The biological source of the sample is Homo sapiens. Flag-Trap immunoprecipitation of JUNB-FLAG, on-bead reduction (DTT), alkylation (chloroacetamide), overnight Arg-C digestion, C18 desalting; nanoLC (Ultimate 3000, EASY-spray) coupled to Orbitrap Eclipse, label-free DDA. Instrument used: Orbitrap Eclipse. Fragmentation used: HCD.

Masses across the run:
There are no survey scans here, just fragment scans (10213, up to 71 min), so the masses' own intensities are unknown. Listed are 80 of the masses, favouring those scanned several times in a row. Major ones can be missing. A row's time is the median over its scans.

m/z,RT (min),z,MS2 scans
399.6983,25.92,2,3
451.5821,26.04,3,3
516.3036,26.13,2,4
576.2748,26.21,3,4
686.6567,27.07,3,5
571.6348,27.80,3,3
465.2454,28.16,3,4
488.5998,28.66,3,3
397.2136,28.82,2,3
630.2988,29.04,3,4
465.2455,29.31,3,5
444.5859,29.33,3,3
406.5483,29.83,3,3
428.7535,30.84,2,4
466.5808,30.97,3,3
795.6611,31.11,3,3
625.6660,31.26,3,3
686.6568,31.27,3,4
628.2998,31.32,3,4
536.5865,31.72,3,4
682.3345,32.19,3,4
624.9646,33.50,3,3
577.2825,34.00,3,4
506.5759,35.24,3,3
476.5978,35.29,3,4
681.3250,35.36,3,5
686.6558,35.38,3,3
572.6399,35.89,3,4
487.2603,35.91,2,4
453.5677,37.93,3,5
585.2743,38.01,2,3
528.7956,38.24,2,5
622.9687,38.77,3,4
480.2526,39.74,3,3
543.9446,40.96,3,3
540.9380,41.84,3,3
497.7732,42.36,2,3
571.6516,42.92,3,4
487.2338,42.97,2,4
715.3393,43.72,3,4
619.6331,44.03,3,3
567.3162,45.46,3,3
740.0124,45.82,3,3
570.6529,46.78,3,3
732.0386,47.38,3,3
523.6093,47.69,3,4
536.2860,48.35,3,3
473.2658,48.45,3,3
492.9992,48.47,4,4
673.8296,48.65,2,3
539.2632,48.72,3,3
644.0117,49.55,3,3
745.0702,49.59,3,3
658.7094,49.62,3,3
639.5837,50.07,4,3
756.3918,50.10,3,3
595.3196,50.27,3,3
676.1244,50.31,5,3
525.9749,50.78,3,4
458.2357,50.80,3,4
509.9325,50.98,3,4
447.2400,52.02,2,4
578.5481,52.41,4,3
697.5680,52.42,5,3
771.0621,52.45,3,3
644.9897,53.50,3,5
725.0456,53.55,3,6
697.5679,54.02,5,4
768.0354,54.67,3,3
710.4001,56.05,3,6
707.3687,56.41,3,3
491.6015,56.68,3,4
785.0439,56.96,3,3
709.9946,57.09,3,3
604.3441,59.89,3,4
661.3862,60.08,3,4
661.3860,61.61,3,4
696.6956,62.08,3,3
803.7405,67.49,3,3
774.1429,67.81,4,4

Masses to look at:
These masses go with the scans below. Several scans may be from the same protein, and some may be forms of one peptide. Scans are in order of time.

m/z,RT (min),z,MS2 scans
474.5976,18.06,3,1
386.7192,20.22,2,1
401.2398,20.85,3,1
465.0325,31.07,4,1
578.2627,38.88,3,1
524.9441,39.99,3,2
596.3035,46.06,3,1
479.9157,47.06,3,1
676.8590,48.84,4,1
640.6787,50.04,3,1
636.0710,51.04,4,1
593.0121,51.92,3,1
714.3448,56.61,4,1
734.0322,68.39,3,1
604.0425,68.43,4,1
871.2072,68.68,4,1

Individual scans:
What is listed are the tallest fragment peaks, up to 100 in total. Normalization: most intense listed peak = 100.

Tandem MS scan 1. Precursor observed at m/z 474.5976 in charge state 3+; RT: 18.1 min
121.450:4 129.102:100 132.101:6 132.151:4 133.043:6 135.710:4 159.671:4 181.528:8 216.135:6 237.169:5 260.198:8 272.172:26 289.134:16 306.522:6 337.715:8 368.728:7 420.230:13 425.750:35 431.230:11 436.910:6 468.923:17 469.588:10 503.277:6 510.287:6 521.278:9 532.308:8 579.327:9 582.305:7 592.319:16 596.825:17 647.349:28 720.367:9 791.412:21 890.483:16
Best match: KTSSKVAQATC(+57.02)KL
Conf.: 0.99
Source protein: Hydroxymethylglutaryl-CoA lyase, mitochondrial (HMGCL, P35914)
Fragment matches:
y12^2+	647.349
y7	791.412
prec-NH3^3+	468.923
y11^2+	596.825
y5	592.319
y8	890.483
y3	420.230
y4	521.278
y6	720.367
b5	532.308
y2	260.198
y1	132.101
imm. C(cam)	133.043

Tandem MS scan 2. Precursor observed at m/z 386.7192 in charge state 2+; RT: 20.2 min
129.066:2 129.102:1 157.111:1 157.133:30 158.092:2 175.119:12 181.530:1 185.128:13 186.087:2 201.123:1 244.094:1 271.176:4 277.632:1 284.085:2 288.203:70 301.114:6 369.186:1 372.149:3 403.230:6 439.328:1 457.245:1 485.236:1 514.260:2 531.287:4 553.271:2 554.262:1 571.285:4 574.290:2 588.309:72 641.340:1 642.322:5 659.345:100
Best match: IAGQDLR
Conf.: 0.99
Source protein: Leucine-rich repeat-containing protein 40 (LRRC40, Q9H9A6)
Fragment matches:
y6	659.345
y5	588.309
y2	288.203
a2	157.133
b2	185.128
y1	175.119
y3	403.230
internal-GQD	301.114
y6-NH3	642.322
y5-NH3	571.285
y4	531.287
y2-NH3	271.176
internal-AGQD	372.149
y1-NH3	158.092
internal-GQ	186.087
y4-NH3	514.260
internal-AG	129.066
b5	485.236
internal-QD	244.094
y6-H2O	641.340

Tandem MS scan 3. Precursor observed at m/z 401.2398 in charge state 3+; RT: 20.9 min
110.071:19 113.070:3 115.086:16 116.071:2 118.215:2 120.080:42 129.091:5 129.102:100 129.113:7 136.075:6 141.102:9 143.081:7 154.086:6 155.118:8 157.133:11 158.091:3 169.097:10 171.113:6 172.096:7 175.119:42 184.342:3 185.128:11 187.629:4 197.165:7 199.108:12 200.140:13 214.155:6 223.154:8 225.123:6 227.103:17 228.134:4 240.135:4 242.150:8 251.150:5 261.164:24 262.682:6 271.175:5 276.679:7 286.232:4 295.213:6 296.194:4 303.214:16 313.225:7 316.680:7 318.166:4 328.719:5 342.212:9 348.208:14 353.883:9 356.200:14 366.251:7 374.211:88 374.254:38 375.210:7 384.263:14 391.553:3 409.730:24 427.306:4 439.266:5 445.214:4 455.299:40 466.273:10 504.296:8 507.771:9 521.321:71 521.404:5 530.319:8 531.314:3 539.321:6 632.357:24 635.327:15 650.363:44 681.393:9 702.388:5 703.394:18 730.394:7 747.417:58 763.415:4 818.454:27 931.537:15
Best match: AAKLAPEFAKR
Conf.: 0.99
Source protein: Peroxiredoxin-6 (PRDX6, P30041)
Fragment matches:
y6^2+	374.211
y4	521.321
y6	747.417
y5	650.363
imm. F	120.080
y1	175.119
b5	455.299
y3	374.254
y7	818.454
y7^2+	409.730
y5-H2O	632.357
y4^2+	261.164
internal-PE	227.103
y2	303.214
a2	115.086
y8	931.537
b4	384.263
internal-AK	200.140
internal-PE-CO	199.108
internal-LA	185.128
internal-LA-CO	157.133
internal-AP	169.097
y8^2+	466.273
b7	681.393
internal-AP-CO	141.102
y9^3+	353.883
y4-NH3	504.296
y9^2+	530.319
b4-H2O	366.251
b2	143.081
internal-AKL	313.225
imm. R	129.113
y5-H2O^2+	316.680
b6^2+	276.679
y6-NH3	730.394
b3	271.175
y3^2+	187.629
a5	427.306
y1-NH3	158.091

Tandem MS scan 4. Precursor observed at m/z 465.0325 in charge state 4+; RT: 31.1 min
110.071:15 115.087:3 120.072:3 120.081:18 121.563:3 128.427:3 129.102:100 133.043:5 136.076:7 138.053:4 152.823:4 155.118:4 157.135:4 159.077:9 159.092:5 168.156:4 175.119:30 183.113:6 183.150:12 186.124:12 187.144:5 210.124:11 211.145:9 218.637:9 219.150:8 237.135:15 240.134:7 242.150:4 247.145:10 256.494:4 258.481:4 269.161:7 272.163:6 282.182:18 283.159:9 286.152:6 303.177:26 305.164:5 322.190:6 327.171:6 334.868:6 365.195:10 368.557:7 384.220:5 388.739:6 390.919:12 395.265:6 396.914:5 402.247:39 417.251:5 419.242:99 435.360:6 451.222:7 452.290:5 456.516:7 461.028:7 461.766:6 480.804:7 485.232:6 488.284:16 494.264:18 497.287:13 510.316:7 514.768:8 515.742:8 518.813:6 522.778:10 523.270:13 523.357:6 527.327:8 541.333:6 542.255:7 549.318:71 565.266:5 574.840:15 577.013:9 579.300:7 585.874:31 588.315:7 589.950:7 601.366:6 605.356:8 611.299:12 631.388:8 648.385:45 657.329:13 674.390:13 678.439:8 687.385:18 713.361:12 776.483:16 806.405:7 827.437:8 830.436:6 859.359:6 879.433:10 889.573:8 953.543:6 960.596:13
Best match: KSSAQGKPLALKVFVAGR
Conf.: 0.99
Source protein: Ran GTPase-activating protein 1 (RANGAP1, P46060)
Fragment matches:
y5	549.318
y6	648.385
y4	402.247
y11^2+	585.874
y1	175.119
y3	303.177
internal-PLA	282.182
imm. F	120.081
b7	687.385
y7	776.483
y9	960.596
y11^3+	390.919
y17^3+	577.013
y13^2+	678.439
y8	889.573
b6-NH3	542.255
y9^2+	480.804
y3-NH3	286.152
internal-PLAL	395.265
b5-NH3	485.232
y7^2+	388.739
internal-VFVA	417.251

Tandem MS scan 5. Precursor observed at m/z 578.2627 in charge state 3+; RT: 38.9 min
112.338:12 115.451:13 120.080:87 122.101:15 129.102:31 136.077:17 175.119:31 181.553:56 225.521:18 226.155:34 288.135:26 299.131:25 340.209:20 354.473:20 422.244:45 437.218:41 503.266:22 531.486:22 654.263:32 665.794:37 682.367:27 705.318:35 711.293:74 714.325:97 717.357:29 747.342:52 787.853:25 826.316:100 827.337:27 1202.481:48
Best match: ASFPKYGGVDGGC(+57.02)FDR
Conf.: 0.99
Source protein: DDB1- and CUL4-associated factor 1 (DCAF1, Q9Y4B6)
Fragment matches:
y7	826.316
y13^2+	714.325
imm. F	120.080
y6	711.293
y11	1202.481
y3	437.218
y12^2+	665.794
y13-H2O^2+	705.318
internal-PK	226.155
y5	654.263
y1	175.119
b3-H2O	288.135
y4^2+	299.131
y14^2+	787.853
imm. Y	136.077

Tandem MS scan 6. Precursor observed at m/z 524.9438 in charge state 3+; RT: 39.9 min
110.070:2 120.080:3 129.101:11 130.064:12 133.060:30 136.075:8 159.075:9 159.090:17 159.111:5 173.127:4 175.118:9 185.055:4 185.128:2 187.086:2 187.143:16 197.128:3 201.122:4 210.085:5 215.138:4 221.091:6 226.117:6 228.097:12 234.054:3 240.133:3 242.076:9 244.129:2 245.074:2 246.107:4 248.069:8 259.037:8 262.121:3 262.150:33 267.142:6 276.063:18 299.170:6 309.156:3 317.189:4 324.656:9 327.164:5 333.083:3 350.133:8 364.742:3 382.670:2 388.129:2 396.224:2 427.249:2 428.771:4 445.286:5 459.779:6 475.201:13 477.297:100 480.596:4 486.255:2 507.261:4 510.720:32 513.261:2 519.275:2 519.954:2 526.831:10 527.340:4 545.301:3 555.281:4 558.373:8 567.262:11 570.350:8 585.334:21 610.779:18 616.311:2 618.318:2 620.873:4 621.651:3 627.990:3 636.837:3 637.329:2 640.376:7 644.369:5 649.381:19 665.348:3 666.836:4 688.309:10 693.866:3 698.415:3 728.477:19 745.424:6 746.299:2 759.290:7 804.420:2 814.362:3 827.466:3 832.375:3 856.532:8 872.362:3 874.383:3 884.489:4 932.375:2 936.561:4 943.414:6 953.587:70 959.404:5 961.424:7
Best match: DC(+57.02)GTSVPQGLLKAAR
Conf.: 0.99
Source protein: Leucine-rich repeat-containing protein 40 (LRRC40, Q9H9A6)
Fragment matches:
y9^2+	477.297
y9	953.587
y7	728.477
y13^2+	649.381
b2	276.063
internal-GTS-H2O	228.097
y10^2+	526.831
y1	175.118
y5	558.373
y11^2+	570.350
y8	856.532
a2	248.069
y13-H2O^2+	640.376
internal-QGL	299.170
y4	445.286
y3	317.189
y12^2+	620.873
y8^2+	428.771
y9-NH3	936.561
internal-GTS	246.107
y7^2+	364.742
b3	333.083
internal-PQGL	396.224
prec-NH3^3+	519.275

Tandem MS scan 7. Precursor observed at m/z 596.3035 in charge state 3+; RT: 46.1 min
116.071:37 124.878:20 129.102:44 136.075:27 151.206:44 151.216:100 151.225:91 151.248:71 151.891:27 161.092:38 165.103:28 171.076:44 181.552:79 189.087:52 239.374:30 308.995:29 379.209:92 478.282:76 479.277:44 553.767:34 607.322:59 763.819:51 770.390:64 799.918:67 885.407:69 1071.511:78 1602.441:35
Best match: STAQSLKSVDYEVFGR
Conf.: 0.90
Source protein: Acylphosphatase-2 (ACYP2, P14621)
Fragment matches:
y3	379.209
y9	1071.511
y4	478.282
y7	885.407
y14^2+	799.918
y6	770.390
y5	607.322
b2	189.087
b2-H2O	171.076
a2	161.092
imm. Y	136.075

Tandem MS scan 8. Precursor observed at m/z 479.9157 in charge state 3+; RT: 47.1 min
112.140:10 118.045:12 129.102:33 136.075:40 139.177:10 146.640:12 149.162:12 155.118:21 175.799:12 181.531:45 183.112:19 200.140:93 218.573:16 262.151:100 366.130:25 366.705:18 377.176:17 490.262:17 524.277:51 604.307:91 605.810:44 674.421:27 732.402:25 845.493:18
Best match: NLYSDLKNLDSR
Conf.: 0.99
Source protein: All-trans-retinol 13,14-reductase (RETSAT, Q6NUM9)
Fragment matches:
y2	262.151
a2	200.140
y5	604.307
y9^2+	524.277
y10^2+	605.810
imm. Y	136.075
internal-YSD	366.130
y6	732.402
y6^2+	366.705
y7	845.493
y3	377.176
y4	490.262

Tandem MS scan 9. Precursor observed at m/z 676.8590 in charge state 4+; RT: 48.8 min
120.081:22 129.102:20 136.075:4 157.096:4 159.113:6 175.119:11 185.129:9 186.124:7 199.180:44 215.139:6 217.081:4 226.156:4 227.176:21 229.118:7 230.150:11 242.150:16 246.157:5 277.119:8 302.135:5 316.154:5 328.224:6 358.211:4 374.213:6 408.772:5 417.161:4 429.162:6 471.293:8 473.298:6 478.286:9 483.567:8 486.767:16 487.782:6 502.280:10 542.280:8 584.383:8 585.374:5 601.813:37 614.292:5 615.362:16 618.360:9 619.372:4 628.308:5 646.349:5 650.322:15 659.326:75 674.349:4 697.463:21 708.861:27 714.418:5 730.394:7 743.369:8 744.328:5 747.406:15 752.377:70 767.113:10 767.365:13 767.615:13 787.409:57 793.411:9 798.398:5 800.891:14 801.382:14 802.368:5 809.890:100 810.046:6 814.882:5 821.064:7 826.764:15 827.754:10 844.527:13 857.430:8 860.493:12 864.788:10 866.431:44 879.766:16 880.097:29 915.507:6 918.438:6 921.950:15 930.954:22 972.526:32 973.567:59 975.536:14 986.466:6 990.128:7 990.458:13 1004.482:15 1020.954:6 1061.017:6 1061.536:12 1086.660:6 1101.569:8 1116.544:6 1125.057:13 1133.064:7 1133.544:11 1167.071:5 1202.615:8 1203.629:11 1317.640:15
Best match: ILTKQLFEIDSVDTEGKGDIQQAR
Conf.: 0.99
Source protein: BAG family molecular chaperone regulator 5 (BAG5, Q9UL15)
Fragment matches:
y15^2+	809.890
y12^2+	659.326
y14^2+	752.377
b8	973.567
y7	787.409
a2	199.180
y16^2+	866.431
y11^2+	601.813
y9	972.526
y13^2+	708.861
y17^2+	930.954
imm. F	120.081
b2	227.176
b6	697.463
y5	615.362
internal-QL	242.150
y9^2+	486.767
y22^3+	826.764
y18^2+	1004.482
y12-H2O^2+	650.322
y17-H2O^2+	921.950
y12	1317.640
y15-H2O^2+	800.891
y15-NH3^2+	801.382
b7	844.527
y20^2+	1125.057
y1	175.119
internal-TK	230.150
y4	502.280
b8-H2O^2+	478.286
y14-H2O^2+	743.369
y10	1101.569
internal-LTKQ	471.293
y11	1202.615
y16-H2O^2+	857.430
y10-H2O^2+	542.280
b5	584.383
internal-FE	277.119
internal-GK	186.124
y6	730.394
internal-ID	229.118
y8	915.507
y20-NH3^2+	1116.544
y3	374.213
b3	328.224
y19^2+	1061.017
b9	1086.660
internal-LT	215.139
internal-IDS	316.154
internal-DSV	302.135
y2	246.157
internal-TKQ	358.211
internal-DT	217.081
internal-DSVD	417.161

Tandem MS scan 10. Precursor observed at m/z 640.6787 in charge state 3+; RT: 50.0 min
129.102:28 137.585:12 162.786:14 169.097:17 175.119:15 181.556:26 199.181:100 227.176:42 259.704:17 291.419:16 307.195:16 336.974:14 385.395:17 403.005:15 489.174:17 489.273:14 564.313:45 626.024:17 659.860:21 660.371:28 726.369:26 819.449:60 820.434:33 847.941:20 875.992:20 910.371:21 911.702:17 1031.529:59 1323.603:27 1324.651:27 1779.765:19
Best match: LLIEKYEPNQQFLER
Conf.: 0.90
Source protein: 1-phosphatidylinositol 4,5-bisphosphate phosphodiesterase beta-3 (PLCB3, Q01970)
Fragment matches:
a2	199.181
y8	1031.529
y4	564.313
b2	227.176
y6	820.434
y11^2+	726.369
y1	175.119

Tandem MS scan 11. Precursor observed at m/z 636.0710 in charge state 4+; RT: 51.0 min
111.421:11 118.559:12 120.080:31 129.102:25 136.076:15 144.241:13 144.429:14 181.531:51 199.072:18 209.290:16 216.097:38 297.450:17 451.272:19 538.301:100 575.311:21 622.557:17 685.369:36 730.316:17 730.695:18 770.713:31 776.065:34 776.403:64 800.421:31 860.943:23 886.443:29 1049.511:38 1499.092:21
Best match: TNFSNEKTISKLEYSNFSIRY
Conf.: 0.90
Source protein: Acylphosphatase-2 (ACYP2, P14621)
Fragment matches:
y4	538.301
y19^3+ isotope	776.403
y8	1049.511
b2	216.097
y5	685.369
y19^3+	776.065
imm. F	120.080
y7	886.443
y14^2+	860.943
y3	451.272
b2-NH3	199.072
imm. Y	136.076

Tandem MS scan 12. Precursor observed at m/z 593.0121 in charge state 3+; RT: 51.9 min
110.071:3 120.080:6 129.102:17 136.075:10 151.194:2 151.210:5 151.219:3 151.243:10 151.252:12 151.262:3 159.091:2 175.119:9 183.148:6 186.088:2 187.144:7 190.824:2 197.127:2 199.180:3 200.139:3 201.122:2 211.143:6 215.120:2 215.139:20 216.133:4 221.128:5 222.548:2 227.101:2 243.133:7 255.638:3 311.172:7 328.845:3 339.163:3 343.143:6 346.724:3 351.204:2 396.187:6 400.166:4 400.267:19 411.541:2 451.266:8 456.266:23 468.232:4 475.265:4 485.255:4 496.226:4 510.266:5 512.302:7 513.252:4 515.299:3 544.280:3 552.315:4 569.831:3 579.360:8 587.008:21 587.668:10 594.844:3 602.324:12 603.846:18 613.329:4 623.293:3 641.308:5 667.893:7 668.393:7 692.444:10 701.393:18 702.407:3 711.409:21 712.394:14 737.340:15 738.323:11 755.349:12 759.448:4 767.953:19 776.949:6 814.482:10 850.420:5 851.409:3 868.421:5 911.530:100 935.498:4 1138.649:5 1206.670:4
Best match: EIISKGTQEVLKYLR
Conf.: 0.99
Source protein: Leucine-rich repeat-containing protein 40 (LRRC40, Q9H9A6)
Fragment matches:
y12^2+	711.409
prec-H2O^3+	587.008
a2	215.139
y13^2+	767.953
y10^2+	603.846
b7-NH3	712.394
y5	692.444
imm. Y	136.075
y1	175.119
y3	451.266
y4	579.360
y11^2+ isotope	668.393
y13^3+	512.302
y11^2+	667.893
b2	243.133
y10	1206.670
y12-H2O^2+	702.407
y10-H2O^2+	594.844
y5^2+	346.724

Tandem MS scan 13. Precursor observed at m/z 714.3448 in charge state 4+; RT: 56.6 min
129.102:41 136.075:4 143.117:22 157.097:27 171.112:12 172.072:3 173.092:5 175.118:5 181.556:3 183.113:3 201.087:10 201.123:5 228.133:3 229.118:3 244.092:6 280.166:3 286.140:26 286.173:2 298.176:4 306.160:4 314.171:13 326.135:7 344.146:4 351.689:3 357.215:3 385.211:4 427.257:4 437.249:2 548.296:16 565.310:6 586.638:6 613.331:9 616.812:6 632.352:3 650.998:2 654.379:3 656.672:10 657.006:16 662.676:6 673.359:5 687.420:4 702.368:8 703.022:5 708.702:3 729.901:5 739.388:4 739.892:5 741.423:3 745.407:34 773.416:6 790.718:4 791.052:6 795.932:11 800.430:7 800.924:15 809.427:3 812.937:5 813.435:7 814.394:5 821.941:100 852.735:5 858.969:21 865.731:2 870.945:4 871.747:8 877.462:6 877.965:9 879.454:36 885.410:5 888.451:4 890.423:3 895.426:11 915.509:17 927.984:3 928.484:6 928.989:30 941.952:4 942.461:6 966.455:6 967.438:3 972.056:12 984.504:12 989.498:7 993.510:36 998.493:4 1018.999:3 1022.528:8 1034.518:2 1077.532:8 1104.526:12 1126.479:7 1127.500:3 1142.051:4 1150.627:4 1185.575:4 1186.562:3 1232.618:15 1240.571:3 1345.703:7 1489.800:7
Best match: AVAGDASESALLKC(+57.02)IELC(+57.02)C(+57.02)GSVKEMR
Conf.: 0.90
Source protein: Sodium/potassium-transporting ATPase subunit alpha-1 (ATP1A1, P05023)
Fragment matches:
a2	143.117
b2	171.112
y24^3+	895.426
y18^2+	1077.532
y23^3+	871.747
y16-H2O^2+	989.498
y9	1126.479
y20^3+ isotope	791.052
y8	966.455
y15^2+ isotope	942.461
y1	175.118
y14^2+	885.410
y22^3+	852.735
y21^3+	814.394
y2	306.160
y15^2+	941.952
y20^3+	790.718
y20^2+	1185.575
y16^2+	998.493
y19^2+	1142.051
Apparently also in the isolation window: GVEVDPSLIKDTWHQVYR (3+, m/z 714.70): b2 157.097, b3 286.140, b4 385.211, y3 437.249, y4 565.310, y5 702.368, y6 888.451, y8 1104.526, y9 1232.618, y10 1345.703

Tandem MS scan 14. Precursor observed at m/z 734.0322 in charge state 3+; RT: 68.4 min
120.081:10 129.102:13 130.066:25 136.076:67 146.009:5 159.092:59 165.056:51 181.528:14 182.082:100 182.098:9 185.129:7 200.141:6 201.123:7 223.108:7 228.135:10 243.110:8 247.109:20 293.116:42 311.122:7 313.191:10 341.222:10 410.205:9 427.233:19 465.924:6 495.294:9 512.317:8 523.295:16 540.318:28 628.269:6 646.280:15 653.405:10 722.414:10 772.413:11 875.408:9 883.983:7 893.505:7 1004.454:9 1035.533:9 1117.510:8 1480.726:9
Best match: LAQNILSYLDLKSDEWEY
Conf.: 0.90
Source protein: BAG family molecular chaperone regulator 5 (BAG5, Q9UL15)
Fragment matches:
y1	182.082
imm. Y	136.076
imm. W	159.092
y2-H2O	293.116
b5	540.318
b4	427.233
b5-NH3	523.295
internal-NI	228.135
b7-H2O	722.414
b6	653.405
internal-NIL	341.222
b3	313.191
b4-NH3	410.205
internal-QN	243.110
y2	311.122
internal-LS	201.123
b2	185.129
internal-NI-CO	200.141

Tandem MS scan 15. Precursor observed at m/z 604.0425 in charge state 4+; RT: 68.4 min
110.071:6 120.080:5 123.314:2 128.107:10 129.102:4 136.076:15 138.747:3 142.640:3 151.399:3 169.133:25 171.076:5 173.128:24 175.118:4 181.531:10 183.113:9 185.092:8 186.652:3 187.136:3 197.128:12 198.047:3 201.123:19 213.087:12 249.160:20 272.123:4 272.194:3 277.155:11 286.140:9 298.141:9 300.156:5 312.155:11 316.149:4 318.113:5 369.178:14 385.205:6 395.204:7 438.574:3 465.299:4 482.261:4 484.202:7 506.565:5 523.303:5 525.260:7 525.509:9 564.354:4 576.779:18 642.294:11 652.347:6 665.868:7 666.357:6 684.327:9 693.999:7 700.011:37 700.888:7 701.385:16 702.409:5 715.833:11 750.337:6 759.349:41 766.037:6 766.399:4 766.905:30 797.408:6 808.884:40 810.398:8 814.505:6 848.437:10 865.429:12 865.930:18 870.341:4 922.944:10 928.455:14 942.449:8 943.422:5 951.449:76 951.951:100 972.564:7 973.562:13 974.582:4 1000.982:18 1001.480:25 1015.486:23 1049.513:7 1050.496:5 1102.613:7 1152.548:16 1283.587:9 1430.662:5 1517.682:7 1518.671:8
Best match: VTDPVGDIVSFMHSFEEKYGR
Conf.: 0.99
Source protein: FAS-associated factor 2 (FAF2, Q96CS3)
Fragment matches:
y16^2+ isotope	951.951
y16^2+	951.449
y12^2+	759.349
y13^2+	808.884
y18^3+	700.011
internal-PV-CO	169.133
b18-NH3^2+	1001.480
a2	173.128
y8	1015.486
b2	201.123
y17^2+	1000.982
y14^2+ isotope	865.930
y9^2+	576.779
y9	1152.548
imm. Y	136.076
internal-DPVG	369.178
y7	928.455
internal-PV	197.128
y14^2+	865.429
internal-DP	213.087
y10^2+	642.294
internal-DPV	312.155
y11^2+	715.833
y15^2+	922.944
internal-GDI	286.140
y18^4+ isotope	525.509
y10	1283.587
b2-H2O	183.113
b3-H2O	298.141
b7	684.327
internal-DP-CO	185.092
y16-H2O^2+	942.449
y18^4+	525.260
y12	1517.682
y18^2+	1049.513
y3	395.204
y12-H2O^2+	750.337
y5	652.347
b8	797.408
imm. H	110.071
y11	1430.662
y12^3+	506.565
y4	523.303
imm. F	120.080
b3	316.149
internal-PVGDI	482.261
y1	175.118
internal-VGD	272.123

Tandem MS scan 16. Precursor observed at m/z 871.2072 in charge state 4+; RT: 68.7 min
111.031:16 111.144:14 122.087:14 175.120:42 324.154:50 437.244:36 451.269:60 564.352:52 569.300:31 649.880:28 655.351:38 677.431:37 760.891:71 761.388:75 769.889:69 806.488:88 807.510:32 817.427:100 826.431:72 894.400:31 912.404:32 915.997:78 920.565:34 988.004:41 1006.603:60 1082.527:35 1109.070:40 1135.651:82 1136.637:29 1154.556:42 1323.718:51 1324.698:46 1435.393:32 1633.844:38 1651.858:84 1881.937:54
Best match: LKHLDC(+57.02)NSNLLETIPPELAGMESLELLYLR
Conf.: 0.90
Source protein: Leucine-rich repeat-containing protein 40 (LRRC40, Q9H9A6)
Fragment matches:
b14-H2O^2+	817.427
y6	806.488
b14	1651.858
y9	1135.651
y16^2+	915.997
b13-NH3^2+	761.388
b14^2+	826.431
b13-H2O^2+	760.891
b13^2+	769.889
y8	1006.603
y3	451.269
y4	564.352
y11	1323.718
y1	175.120
b17^2+	988.004
b14-H2O	1633.844
y5	677.431
internal-IPPE	437.244
b9	1082.527

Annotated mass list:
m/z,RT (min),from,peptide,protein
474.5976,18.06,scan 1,KTSSKVAQATC(+57.02)KL,HMGCL
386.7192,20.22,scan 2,IAGQDLR,LRRC40
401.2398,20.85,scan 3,AAKLAPEFAKR,PRDX6
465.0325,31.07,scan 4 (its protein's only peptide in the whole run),KSSAQGKPLALKVFVAGR,RANGAP1 (rests on one peptide)
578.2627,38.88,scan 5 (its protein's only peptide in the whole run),ASFPKYGGVDGGC(+57.02)FDR,DCAF1 (rests on one peptide)
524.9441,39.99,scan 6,DC(+57.02)GTSVPQGLLKAAR,LRRC40
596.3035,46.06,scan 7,STAQSLKSVDYEVFGR,ACYP2
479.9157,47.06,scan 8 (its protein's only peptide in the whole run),NLYSDLKNLDSR,RETSAT (rests on one peptide)
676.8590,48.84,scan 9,ILTKQLFEIDSVDTEGKGDIQQAR,BAG5
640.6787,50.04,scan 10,LLIEKYEPNQQFLER,PLCB3
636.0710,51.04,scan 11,TNFSNEKTISKLEYSNFSIRY,ACYP2
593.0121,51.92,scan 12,EIISKGTQEVLKYLR,LRRC40
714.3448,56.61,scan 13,AVAGDASESALLKC(+57.02)IELC(+57.02)C(+57.02)GSVKEMR,ATP1A1
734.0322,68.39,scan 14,LAQNILSYLDLKSDEWEY,BAG5
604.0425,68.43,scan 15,VTDPVGDIVSFMHSFEEKYGR,FAF2
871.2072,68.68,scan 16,LKHLDC(+57.02)NSNLLETIPPELAGMESLELLYLR,LRRC40

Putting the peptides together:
- Scans 2, 6, 12 and 16: 4 peptides of Leucine-rich repeat-containing protein 40 (LRRC40, Q9H9A6). These scans cover residues 7-13, 22-36, 222-251 and 352-366 of its 602 residues.
- Scans 7 and 11: 2 peptides of Acylphosphatase-2 (ACYP2, P14621). These scans cover residues 2-17 and 79-99 of its 99 residues.
- Scans 9 and 14: 2 peptides of BAG family molecular chaperone regulator 5 (BAG5, Q9UL15). These scans cover residues 45-68 and 430-447 of its 447 residues.